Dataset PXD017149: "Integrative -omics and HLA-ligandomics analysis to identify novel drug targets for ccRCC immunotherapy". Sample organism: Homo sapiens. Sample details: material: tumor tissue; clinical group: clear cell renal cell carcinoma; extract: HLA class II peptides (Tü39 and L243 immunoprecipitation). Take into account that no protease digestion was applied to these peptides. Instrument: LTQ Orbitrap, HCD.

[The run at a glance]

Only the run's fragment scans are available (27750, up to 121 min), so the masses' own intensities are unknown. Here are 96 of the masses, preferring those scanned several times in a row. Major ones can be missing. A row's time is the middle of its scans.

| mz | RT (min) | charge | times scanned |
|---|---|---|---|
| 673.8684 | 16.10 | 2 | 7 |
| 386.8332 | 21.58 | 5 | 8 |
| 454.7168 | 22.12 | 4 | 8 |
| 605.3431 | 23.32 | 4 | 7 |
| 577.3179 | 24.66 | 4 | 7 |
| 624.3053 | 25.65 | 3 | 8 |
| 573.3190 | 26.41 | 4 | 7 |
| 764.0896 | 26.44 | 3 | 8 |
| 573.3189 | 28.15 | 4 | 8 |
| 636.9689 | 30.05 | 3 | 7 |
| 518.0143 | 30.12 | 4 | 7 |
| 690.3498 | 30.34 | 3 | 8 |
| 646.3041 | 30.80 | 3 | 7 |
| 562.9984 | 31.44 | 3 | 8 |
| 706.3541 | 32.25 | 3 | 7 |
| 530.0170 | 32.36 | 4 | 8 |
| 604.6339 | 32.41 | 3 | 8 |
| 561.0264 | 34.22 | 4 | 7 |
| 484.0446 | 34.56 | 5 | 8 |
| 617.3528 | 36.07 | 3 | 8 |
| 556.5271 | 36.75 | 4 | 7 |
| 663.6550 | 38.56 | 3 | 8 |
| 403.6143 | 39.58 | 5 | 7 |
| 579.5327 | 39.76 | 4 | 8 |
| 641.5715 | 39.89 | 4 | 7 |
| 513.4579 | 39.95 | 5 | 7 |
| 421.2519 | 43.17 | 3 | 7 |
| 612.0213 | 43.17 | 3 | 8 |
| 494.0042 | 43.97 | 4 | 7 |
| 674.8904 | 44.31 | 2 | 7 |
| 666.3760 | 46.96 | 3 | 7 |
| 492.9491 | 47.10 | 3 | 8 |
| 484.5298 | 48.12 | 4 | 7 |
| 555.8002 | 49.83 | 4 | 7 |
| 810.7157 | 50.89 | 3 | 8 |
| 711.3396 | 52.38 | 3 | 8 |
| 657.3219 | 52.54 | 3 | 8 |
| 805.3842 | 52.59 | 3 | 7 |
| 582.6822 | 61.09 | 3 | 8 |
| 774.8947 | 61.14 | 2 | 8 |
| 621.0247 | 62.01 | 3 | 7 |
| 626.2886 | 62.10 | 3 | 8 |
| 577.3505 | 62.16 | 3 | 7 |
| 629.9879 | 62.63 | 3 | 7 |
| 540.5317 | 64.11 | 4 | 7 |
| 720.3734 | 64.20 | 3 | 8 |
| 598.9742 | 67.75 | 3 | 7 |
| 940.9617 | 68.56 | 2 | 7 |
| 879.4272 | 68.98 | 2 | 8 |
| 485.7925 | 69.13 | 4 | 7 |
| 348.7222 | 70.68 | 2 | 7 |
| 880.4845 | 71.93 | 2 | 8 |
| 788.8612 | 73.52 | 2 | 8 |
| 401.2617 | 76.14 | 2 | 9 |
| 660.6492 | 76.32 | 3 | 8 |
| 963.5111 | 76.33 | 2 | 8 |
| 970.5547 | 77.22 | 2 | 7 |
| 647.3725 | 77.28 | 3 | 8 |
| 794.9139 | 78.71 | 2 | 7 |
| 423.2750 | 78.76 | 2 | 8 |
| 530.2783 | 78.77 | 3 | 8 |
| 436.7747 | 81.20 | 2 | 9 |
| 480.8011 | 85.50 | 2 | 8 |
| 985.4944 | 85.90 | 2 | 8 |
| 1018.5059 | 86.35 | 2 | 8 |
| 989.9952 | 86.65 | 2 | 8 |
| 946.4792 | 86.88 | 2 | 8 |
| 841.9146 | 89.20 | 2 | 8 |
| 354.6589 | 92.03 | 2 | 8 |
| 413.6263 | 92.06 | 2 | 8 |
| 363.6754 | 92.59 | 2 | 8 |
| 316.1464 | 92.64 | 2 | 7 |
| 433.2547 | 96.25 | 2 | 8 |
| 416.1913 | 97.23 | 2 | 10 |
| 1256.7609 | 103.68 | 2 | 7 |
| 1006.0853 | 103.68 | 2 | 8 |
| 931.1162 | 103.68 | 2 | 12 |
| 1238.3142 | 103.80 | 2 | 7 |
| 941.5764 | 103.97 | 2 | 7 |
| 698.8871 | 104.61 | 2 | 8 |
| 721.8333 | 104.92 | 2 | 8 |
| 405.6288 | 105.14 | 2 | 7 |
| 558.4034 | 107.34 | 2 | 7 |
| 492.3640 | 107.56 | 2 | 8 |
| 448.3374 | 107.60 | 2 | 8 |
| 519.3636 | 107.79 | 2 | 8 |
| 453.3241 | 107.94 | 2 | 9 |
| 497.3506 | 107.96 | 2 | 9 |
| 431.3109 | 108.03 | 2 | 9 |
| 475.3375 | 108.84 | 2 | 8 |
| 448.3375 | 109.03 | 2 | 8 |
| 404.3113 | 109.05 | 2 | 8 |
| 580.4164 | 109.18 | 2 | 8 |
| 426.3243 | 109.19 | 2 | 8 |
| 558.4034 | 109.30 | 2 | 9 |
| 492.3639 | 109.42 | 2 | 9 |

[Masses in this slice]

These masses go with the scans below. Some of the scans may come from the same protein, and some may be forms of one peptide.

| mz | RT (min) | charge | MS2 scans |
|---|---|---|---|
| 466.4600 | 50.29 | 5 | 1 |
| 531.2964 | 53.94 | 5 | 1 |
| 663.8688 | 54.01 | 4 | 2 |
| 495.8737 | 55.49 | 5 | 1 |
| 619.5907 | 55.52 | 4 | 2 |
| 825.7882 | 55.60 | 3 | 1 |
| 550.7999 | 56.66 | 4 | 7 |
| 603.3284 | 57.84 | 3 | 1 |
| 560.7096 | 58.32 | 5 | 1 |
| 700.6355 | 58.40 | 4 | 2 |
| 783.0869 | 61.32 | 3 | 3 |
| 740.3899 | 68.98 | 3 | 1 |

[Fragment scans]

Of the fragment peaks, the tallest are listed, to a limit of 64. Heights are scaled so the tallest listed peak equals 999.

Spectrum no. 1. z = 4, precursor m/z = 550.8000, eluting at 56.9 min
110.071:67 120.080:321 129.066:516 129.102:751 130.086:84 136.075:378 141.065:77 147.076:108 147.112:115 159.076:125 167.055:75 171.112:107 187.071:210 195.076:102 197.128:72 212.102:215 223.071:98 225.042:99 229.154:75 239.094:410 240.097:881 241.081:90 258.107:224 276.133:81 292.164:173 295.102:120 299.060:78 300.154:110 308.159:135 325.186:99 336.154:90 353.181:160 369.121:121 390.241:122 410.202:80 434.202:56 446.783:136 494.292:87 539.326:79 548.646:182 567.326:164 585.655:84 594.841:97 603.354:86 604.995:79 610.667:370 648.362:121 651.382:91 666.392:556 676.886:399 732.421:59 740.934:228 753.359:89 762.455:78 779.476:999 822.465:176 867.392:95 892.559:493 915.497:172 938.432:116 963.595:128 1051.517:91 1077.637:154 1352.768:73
Top candidate: EQLGEYKFQNALLVRYTK
Confidence: 99%
Not ruled out: none close
Explained peaks: imm. F at 120.080 | y1-18 at 129.102 | y1-17 at 130.086 | imm. Y at 136.075 | y1 at 147.112 | int GE-28 at 159.076 | int LG at 171.112 | int GE at 187.071 | b2-18 at 240.097 | b2-17 at 241.081 | b2 at 258.107 | int FQ at 276.133 | int YK at 292.164 | int LGE at 300.154 | y5-17^2+ at 325.186 | b3-18 at 353.181 | y6^2+ at 390.241 | b4-18 at 410.202 | y7^2+ at 446.783 | y12^3+ at 494.292 | y9^2+ at 539.326 | y13^3+ at 548.646 | y4 at 567.326 | y10-17^2+ at 594.841 | y10^2+ at 603.354 | y15^3+ at 610.667 | y16^3+ at 648.362 | y5 at 666.392 | y11^2+ at 676.886 | y12-17^2+ at 732.421 | y12^2+ at 740.934 | y6-17 at 762.455 | y6 at 779.476 | y13^2+ at 822.465 | y7 at 892.559 | y15^2+ at 915.497 | y8 at 963.595 | y9 at 1077.637 | y11 at 1352.768

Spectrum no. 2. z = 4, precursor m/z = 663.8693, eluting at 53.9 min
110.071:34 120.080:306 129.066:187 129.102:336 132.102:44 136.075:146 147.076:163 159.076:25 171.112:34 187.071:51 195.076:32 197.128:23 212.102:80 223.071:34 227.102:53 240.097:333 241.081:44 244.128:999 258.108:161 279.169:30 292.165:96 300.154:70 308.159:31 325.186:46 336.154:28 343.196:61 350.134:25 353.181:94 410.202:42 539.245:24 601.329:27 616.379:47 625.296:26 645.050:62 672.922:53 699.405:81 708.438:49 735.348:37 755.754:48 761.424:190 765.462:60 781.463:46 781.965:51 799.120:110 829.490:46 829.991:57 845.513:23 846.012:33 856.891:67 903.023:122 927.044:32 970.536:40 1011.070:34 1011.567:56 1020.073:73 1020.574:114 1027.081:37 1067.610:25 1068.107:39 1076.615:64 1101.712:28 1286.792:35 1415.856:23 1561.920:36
Relative to scan 1, the neutral mass is about 452.28 Da heavier. Shared peaks include that scan's b2. Moved by the same mass, divided by the ion's charge: scan 1's y6^2+ to 616.379 (y10^2+ here), y7^2+ to 672.922 (y11^2+ here), y9^2+ to 765.462 (y13^2+ here), y10^2+ to 829.490 (y14^2+ here), y11^2+ to 903.023 (y15^2+ here).
Top candidate: EQLGEYKFQNALLVRYTKKVPQ
Confidence: 99%
Not ruled out: none close
Explained peaks: imm. F at 120.080 | y1-18 at 129.066 | imm. Y at 136.075 | y1 at 147.076 | int GE-28 at 159.076 | int LG at 171.112 | int GE at 187.071 | int VP at 197.128 | y2-17 at 227.102 | b2-18 at 240.097 | b2-17 at 241.081 | y2 at 244.128 | b2 at 258.108 | int YK at 292.165 | int LGE at 300.154 | y3-18 at 325.186 | y3 at 343.196 | int GEY at 350.134 | b3-18 at 353.181 | b4-18 at 410.202 | b5-18 at 539.245 | y10^2+ at 616.379 | y16^3+ at 645.050 | y11^2+ at 672.922 | y17^3+ at 699.405 | y12^2+ at 708.438 | y19^3+ at 761.424 | y13^2+ at 765.462 | y20^3+ at 799.120 | y14^2+ at 829.490 | y14^2+ 13C at 829.991 | y15^2+ at 903.023

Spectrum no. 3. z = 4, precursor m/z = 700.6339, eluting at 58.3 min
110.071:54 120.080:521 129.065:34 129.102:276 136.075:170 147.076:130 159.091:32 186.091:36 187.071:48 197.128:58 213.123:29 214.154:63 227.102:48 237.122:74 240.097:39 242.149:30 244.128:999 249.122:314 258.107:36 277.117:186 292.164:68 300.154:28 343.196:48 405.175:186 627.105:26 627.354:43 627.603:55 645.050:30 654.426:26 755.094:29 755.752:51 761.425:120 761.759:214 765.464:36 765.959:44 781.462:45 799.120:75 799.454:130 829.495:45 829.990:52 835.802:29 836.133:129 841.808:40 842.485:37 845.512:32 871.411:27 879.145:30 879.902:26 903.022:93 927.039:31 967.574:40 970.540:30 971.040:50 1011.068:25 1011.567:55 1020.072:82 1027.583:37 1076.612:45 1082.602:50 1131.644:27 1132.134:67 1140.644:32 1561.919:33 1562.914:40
Against scan 2, this peptide measures about 147.06 Da heavier. Shared peaks include scan 2's y2, y3, y13^2+, y14^2+, y15^2+, y16^3+, y19^3+ and y20^3+. Shifted by that mass: scan 2's b2 to 405.175 (b3 here).
Top candidate: FEQLGEYKFQNALLVRYTKKVPQ
Confidence: 90%
Not ruled out: none close
Explained peaks: imm. F at 120.080 | y1-18 at 129.065 | imm. Y at 136.075 | y1 at 147.076 | int GE at 187.071 | int VP at 197.128 | int QL-28 at 214.154 | y2-17 at 227.102 | int EQ-18 at 240.097 | int QL at 242.149 | y2 at 244.128 | a2 at 249.122 | int EQ at 258.107 | b2 at 277.117 | int YK at 292.164 | int LGE at 300.154 | y3 at 343.196 | b3 at 405.175 | y16^3+ at 645.050 | y19^3+ at 761.425 | y19^3+ 13C at 761.759 | y13^2+ at 765.464 | y20^3+ at 799.120 | y20^3+ 13C at 799.454 | y14^2+ at 829.495 | y14^2+ 13C at 829.990 | y21^3+ at 841.808 | y15^2+ at 903.022

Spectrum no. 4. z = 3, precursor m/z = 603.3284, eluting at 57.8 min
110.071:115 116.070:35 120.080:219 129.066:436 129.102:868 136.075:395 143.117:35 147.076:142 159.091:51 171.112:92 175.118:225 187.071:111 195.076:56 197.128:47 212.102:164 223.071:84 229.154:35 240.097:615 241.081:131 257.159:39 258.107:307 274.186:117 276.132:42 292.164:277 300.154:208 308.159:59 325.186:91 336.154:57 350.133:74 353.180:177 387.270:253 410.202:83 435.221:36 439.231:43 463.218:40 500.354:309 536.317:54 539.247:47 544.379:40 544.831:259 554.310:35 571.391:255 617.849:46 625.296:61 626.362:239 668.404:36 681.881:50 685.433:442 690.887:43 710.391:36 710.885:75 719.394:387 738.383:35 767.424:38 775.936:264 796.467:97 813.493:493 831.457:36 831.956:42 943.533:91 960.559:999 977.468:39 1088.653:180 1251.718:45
Relative to scan 1, this peptide measures about 392.21 Da lighter. Shared peaks include scan 1's b2. Shifted by that mass: scan 1's y4 to 175.118 (y1 here), y5 to 274.186 (y2 here), y6 to 387.270 (y3 here), y7 to 500.354 (y4 here), y8 to 571.391 (y5 here).
Top candidate: EQLGEYKFQNALLVR
Confidence: 99%
Not ruled out: none close
Explained peaks: imm. F at 120.080 | imm. Y at 136.075 | int LG-28 at 143.117 | int LG at 171.112 | y1 at 175.118 | int GE at 187.071 | b2-18 at 240.097 | b2-17 at 241.081 | y2-17 at 257.159 | b2 at 258.107 | y2 at 274.186 | int FQ at 276.132 | int YK at 292.164 | int LGE at 300.154 | int GEY at 350.133 | b3-18 at 353.180 | y3 at 387.270 | b4-18 at 410.202 | int YKF at 439.231 | int LGEY at 463.218 | y4 at 500.354 | y9-17^2+ at 536.317 | b5-18 at 539.247 | y9^2+ at 544.831 | y5 at 571.391 | y10-17^2+ at 617.849 | y10^2+ at 626.362 | y6-17 at 668.404 | y11-18^2+ at 681.881 | y6 at 685.433 | y11^2+ at 690.887 | y12-18^2+ at 710.391 | y12-17^2+ at 710.885 | y12^2+ at 719.394 | y13-17^2+ at 767.424 | y13^2+ at 775.936 | y7-17 at 796.467 | y7 at 813.493 | y14-17^2+ at 831.457 | y14-17^2+ 13C at 831.956 | y8-17 at 943.533 | y8 at 960.559 | b8-18 at 977.468 | y9 at 1088.653 | y10 at 1251.718

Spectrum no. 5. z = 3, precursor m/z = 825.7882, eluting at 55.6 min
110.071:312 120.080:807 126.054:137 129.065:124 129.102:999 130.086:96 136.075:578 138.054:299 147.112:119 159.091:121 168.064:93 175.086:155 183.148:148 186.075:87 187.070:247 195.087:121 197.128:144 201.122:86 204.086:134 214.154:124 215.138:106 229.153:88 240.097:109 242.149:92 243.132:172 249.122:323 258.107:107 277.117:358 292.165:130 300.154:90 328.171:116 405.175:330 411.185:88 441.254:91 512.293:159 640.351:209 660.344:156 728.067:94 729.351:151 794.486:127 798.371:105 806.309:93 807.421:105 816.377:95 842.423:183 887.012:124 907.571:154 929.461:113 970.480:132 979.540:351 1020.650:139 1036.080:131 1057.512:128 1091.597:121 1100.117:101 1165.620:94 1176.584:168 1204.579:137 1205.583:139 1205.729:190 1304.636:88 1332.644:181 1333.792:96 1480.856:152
Top candidate: FEQLGEYKFQNALLVRYTKK
Confidence: 99%
Not ruled out: none close
Explained peaks: imm. F at 120.080 | y1-18 at 129.102 | y1-17 at 130.086 | imm. Y at 136.075 | y1 at 147.112 | a2 at 249.122 | b2 at 277.117 | int LGE at 300.154 | b3 at 405.175 | y6 at 794.486 | y7 at 907.571 | y16^2+ at 979.540 | y8 at 1020.650 | y17^2+ at 1036.080 | y18-17^2+ at 1091.597 | y18^2+ at 1100.117 | y10 at 1205.729 | y11 at 1333.792 | y12 at 1480.856

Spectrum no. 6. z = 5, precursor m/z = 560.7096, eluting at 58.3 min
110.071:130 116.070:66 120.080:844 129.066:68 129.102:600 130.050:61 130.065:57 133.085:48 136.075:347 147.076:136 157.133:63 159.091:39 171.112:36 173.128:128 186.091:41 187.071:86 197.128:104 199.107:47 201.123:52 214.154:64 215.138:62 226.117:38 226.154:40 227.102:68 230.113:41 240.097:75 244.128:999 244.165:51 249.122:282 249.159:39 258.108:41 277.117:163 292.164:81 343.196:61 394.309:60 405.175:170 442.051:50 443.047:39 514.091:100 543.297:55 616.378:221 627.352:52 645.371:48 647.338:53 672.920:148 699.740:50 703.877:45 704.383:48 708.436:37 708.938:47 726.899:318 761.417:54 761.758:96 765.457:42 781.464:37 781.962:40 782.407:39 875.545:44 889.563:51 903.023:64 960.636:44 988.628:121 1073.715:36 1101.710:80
Same neutral mass as scan 3, at another charge and at about the same time. Shared peaks include scan 3's b2, b3, y1, y2, y3, y13^2+, y15^2+ and y19^3+.
Top candidate: FEQLGEYKFQNALLVRYTKKVPQ
Confidence: 99%
Not ruled out: none close
Explained peaks: imm. F at 120.080 | y1-18 at 129.066 | y1-17 at 130.050 | imm. Y at 136.075 | y1 at 147.076 | int LG at 171.112 | int GE at 187.071 | int VP at 197.128 | y2-18 at 226.117 | y2-17 at 227.102 | int EQ-28 at 230.113 | int EQ-18 at 240.097 | y2 at 244.128 | a2 at 249.122 | int EQ at 258.108 | b2 at 277.117 | int YK at 292.164 | y3 at 343.196 | b3 at 405.175 | y10^2+ at 616.378 | y11^2+ at 672.920 | y12^2+ at 708.436 | y12^2+ 13C at 708.938 | y19^3+ at 761.417 | y19^3+ 13C at 761.758 | y13^2+ at 765.457 | y15^2+ at 903.023

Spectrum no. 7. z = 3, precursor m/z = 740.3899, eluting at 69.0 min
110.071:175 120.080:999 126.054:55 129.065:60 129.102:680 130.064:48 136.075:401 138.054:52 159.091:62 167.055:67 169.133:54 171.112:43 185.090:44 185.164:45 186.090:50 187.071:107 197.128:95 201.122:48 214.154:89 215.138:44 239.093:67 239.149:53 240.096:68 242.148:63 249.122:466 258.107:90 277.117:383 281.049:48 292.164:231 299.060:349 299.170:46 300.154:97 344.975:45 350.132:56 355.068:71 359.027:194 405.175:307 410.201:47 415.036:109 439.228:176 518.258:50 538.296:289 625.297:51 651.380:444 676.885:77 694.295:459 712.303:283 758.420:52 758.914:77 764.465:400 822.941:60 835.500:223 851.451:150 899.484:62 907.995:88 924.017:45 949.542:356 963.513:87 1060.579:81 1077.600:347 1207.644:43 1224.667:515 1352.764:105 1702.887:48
Relative to scan 5, the neutral mass is about 256.19 Da lighter. The peaks in common include scan 5's b2 and b3. Moved by the same mass: scan 5's y6 to 538.296 (y4 here), y7 to 651.380 (y5 here), y8 to 764.465 (y6 here), y10 to 949.542 (y8 here), y11 to 1077.600 (y9 here).
Top candidate: FEQLGEYKFQNALLVRYT
Confidence: 99%
Not ruled out: none close
Explained peaks: imm. F at 120.080 | imm. Y at 136.075 | int LG at 171.112 | int GE at 187.071 | int QL-28 at 214.154 | int EQ-18 at 240.096 | int QL at 242.148 | a2 at 249.122 | int EQ at 258.107 | b2 at 277.117 | int YK at 292.164 | int QLG at 299.170 | int LGE at 300.154 | int GEY at 350.132 | b3 at 405.175 | y3 at 439.228 | b4 at 518.258 | y4 at 538.296 | y5 at 651.380 | y11^2+ at 676.885 | y12^2+ at 758.420 | y6 at 764.465 | y13^2+ at 822.941 | y7 at 835.500 | y14^2+ at 851.451 | y15-17^2+ at 899.484 | y15^2+ at 907.995 | y8 at 949.542 | y16-17^2+ at 963.513 | y9-17 at 1060.579 | y9 at 1077.600 | y10-17 at 1207.644 | y10 at 1224.667 | y11 at 1352.764

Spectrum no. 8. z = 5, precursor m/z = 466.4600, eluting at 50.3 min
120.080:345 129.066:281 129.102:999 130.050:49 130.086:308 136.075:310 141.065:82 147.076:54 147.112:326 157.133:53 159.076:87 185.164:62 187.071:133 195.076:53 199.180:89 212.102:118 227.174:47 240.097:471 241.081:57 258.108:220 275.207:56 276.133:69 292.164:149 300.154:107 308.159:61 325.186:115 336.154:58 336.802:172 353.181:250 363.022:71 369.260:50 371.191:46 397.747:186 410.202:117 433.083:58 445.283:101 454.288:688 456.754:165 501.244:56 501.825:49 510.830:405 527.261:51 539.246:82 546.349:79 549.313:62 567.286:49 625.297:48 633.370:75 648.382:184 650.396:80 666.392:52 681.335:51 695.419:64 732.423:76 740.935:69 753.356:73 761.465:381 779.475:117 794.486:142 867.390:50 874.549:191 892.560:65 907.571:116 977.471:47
Relative to scan 1, the neutral mass is about 128.09 Da heavier. Recurring here: that scan's b2 and y1. Moved by the same mass, divided by the ion's charge: scan 1's y4 to 695.419 (y5 here), y5 to 794.486 (y6 here), y6 to 907.571 (y7 here), y6^2+ to 454.288 (y7^2+ here), y7^2+ to 510.830 (y8^2+ here).
Top candidate: EQLGEYKFQNALLVRYTKK
Confidence: 99%
Not ruled out: none close
Explained peaks: imm. F at 120.080 | y1-18 at 129.102 | y1-17 at 130.086 | imm. Y at 136.075 | y1 at 147.112 | int GE-28 at 159.076 | int GE at 187.071 | int LL-28 at 199.180 | int LL at 227.174 | b2-18 at 240.097 | b2-17 at 241.081 | b2 at 258.108 | y2 at 275.207 | int FQ at 276.133 | int YK at 292.164 | int LGE at 300.154 | b3-18 at 353.181 | int LVR at 369.260 | b3 at 371.191 | y6^2+ at 397.747 | b4-18 at 410.202 | y7-18^2+ at 445.283 | y7^2+ at 454.288 | y8-18^2+ at 501.825 | y8^2+ at 510.830 | b5-18 at 539.246 | y9^2+ at 546.349 | int RYTK at 549.313 | y5 at 695.419 | y12-17^2+ at 732.423 | y12^2+ at 740.935 | y6 at 794.486 | y7 at 907.571 | b8-18 at 977.471

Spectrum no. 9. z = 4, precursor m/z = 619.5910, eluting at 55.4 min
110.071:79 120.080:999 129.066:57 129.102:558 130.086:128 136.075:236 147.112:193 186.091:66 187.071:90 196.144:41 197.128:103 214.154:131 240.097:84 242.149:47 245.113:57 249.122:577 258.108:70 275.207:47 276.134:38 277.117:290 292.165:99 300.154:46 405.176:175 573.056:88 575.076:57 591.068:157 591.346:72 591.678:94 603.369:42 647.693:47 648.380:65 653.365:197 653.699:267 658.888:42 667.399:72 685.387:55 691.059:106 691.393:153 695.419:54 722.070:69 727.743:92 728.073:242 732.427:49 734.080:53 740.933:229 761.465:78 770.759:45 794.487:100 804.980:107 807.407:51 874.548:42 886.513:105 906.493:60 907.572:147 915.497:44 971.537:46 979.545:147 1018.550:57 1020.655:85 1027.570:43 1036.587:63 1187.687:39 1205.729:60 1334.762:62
Same neutral mass as scan 5, in a different charge state and at about the same time. Shared peaks include scan 5's b2, b3, y1, y6, y7, y8, y10 and y16^2+.
Top candidate: FEQLGEYKFQNALLVRYTKK
Confidence: 99%
Not ruled out: none close
Explained peaks: imm. F at 120.080 | y1-18 at 129.102 | y1-17 at 130.086 | imm. Y at 136.075 | y1 at 147.112 | int GE at 187.071 | int QL-28 at 214.154 | int EQ-18 at 240.097 | int QL at 242.149 | a2 at 249.122 | int EQ at 258.108 | y2 at 275.207 | int FQ at 276.134 | b2 at 277.117 | int YK at 292.165 | int LGE at 300.154 | b3 at 405.176 | y14^3+ at 591.346 | y14^3+ 13C at 591.678 | y10^2+ at 603.369 | y16^3+ at 653.365 | y16^3+ 13C at 653.699 | y11-17^2+ at 658.888 | y11^2+ at 667.399 | y17^3+ at 691.059 | y17^3+ 13C at 691.393 | y5 at 695.419 | y12-17^2+ at 732.427 | y12^2+ at 740.933 | y6 at 794.487 | y13^2+ at 804.980 | y14^2+ at 886.513 | y7 at 907.572 | y16^2+ at 979.545 | y8 at 1020.655 | y17-17^2+ at 1027.570 | y10 at 1205.729

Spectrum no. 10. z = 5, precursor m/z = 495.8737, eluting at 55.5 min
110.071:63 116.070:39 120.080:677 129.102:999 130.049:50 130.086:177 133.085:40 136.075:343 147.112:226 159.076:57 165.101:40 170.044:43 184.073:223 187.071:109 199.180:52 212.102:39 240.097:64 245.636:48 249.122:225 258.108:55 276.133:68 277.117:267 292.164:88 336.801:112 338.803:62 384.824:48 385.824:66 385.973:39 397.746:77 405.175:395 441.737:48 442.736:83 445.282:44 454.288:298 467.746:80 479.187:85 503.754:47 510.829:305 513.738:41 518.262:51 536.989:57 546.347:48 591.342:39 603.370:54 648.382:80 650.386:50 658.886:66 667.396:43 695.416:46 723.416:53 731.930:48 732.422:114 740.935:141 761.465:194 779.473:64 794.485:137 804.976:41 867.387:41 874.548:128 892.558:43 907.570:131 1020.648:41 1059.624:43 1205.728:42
The same neutral mass as scan 9, in a different charge state and at about the same time. Shared peaks include scan 9's y7, y8, y10, y10^2+, y11^2+, y12^2+, y13^2+ and y14^3+.
Top candidate: FEQLGEYKFQNALLVRYTKK
Confidence: 99%
Not ruled out: none close
Explained peaks: imm. F at 120.080 | y1-18 at 129.102 | y1-17 at 130.086 | imm. Y at 136.075 | y1 at 147.112 | int GE-28 at 159.076 | int GE at 187.071 | int EQ-18 at 240.097 | a2 at 249.122 | int EQ at 258.108 | int FQ at 276.133 | b2 at 277.117 | int YK at 292.164 | y6^2+ at 397.746 | b3 at 405.175 | y7-18^2+ at 445.282 | y7^2+ at 454.288 | y8^2+ at 510.829 | b4 at 518.262 | y13^3+ at 536.989 | y9^2+ at 546.347 | y14^3+ at 591.342 | y10^2+ at 603.370 | y11-17^2+ at 658.886 | y11^2+ at 667.396 | y5 at 695.416 | y12-18^2+ at 731.930 | y12-17^2+ at 732.422 | y12^2+ at 740.935 | y6 at 794.485 | y13^2+ at 804.976 | b7 at 867.387 | y7 at 907.570 | y8 at 1020.648 | y10 at 1205.728

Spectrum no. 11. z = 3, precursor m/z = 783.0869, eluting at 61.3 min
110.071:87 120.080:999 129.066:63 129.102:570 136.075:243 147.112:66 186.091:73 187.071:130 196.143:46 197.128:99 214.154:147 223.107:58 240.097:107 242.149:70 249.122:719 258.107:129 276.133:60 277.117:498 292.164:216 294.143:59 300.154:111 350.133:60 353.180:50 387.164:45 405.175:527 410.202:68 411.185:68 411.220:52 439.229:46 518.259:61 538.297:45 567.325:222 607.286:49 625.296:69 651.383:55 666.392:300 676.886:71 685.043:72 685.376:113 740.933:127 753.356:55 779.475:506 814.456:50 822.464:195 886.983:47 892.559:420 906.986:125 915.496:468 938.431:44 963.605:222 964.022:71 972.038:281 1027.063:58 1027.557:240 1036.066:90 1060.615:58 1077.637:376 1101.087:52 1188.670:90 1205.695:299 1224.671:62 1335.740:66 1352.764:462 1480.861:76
Against scan 7, the neutral mass is about 128.09 Da heavier. Recurring here: that scan's b2, b3 and b4. Moved by the same mass: that scan's y3 to 567.325 (y4 here), y4 to 666.392 (y5 here), y5 to 779.475 (y6 here), y6 to 892.559 (y7 here), y8 to 1077.637 (y9 here).
Top candidate: FEQLGEYKFQNALLVRYTK
Confidence: 99%
Not ruled out: none close
Explained peaks: imm. F at 120.080 | y1-18 at 129.102 | imm. Y at 136.075 | y1 at 147.112 | int GE at 187.071 | int QL-28 at 214.154 | int EQ-18 at 240.097 | int QL at 242.149 | a2 at 249.122 | int EQ at 258.107 | int FQ at 276.133 | b2 at 277.117 | int YK at 292.164 | int LGE at 300.154 | int GEY at 350.133 | b3-18 at 387.164 | b3 at 405.175 | y3 at 411.220 | int YKF at 439.229 | b4 at 518.259 | y4 at 567.325 | y5 at 666.392 | y11^2+ at 676.886 | y12^2+ at 740.933 | y6 at 779.475 | y13^2+ at 822.464 | y14^2+ at 886.983 | y7 at 892.559 | y15-17^2+ at 906.986 | y15^2+ at 915.496 | y16^2+ at 972.038 | y17-18^2+ at 1027.063 | y17-17^2+ at 1027.557 | y17^2+ at 1036.066 | y9-17 at 1060.615 | y9 at 1077.637 | y10-17 at 1188.670 | y10 at 1205.695 | y11-17 at 1335.740 | y11 at 1352.764 | y12 at 1480.861

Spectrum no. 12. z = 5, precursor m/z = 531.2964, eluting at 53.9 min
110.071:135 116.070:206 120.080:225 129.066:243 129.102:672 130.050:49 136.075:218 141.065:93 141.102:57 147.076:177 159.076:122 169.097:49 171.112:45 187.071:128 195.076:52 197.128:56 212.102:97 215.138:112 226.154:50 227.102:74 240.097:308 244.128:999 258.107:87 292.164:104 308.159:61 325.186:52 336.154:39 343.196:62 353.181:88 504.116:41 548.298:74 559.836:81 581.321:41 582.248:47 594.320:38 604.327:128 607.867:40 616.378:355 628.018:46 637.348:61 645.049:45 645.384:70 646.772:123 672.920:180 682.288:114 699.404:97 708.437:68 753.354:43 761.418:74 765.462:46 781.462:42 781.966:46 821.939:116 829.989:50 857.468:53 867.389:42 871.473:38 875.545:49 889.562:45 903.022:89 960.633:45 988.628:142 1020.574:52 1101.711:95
Same neutral mass as scan 2, at another charge and at about the same time. Recurring here: that scan's y10^2+, y11^2+, y12^2+, y13^2+, y15^2+, y16^3+, y17^3+ and y19^3+.
Top candidate: EQLGEYKFQNALLVRYTKKVPQ
Confidence: 99%
Not ruled out: none close
Explained peaks: imm. F at 120.080 | y1-18 at 129.066 | y1-17 at 130.050 | imm. Y at 136.075 | y1 at 147.076 | int GE-28 at 159.076 | int LG at 171.112 | int GE at 187.071 | int VP at 197.128 | y2-17 at 227.102 | b2-18 at 240.097 | y2 at 244.128 | b2 at 258.107 | int YK at 292.164 | y3-18 at 325.186 | y3 at 343.196 | b3-18 at 353.181 | y9^2+ at 559.836 | y10-17^2+ at 607.867 | y10^2+ at 616.378 | y16^3+ at 645.049 | y16^3+ 13C at 645.384 | y11^2+ at 672.920 | y17^3+ at 699.404 | y12^2+ at 708.437 | y19^3+ at 761.418 | y13^2+ at 765.462 | y15^2+ at 903.022

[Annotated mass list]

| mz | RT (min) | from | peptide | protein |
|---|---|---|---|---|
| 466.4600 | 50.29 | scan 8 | EQLGEYKFQNALLVRYTKK | ALB |
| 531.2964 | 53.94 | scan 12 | EQLGEYKFQNALLVRYTKKVPQ | ALB |
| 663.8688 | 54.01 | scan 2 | EQLGEYKFQNALLVRYTKKVPQ | ALB |
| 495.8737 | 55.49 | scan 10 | FEQLGEYKFQNALLVRYTKK | ALB |
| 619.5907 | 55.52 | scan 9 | FEQLGEYKFQNALLVRYTKK | ALB |
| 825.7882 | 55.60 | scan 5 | FEQLGEYKFQNALLVRYTKK | ALB |
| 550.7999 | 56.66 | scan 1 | EQLGEYKFQNALLVRYTK | ALB |
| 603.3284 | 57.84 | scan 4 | EQLGEYKFQNALLVR | ALB |
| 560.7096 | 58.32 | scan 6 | FEQLGEYKFQNALLVRYTKKVPQ | ALB |
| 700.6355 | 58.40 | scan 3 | FEQLGEYKFQNALLVRYTKKVPQ | ALB |
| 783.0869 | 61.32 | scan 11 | FEQLGEYKFQNALLVRYTK | ALB |
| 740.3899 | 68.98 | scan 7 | FEQLGEYKFQNALLVRYT | ALB |

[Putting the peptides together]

- Scans 1, 2, 3, 4, 5, 6, 7, 8, 9, 10, 11 and 12: 8 peptides of Albumin (ALB, P02768). These scans cover residues 419-441 of its 609 residues.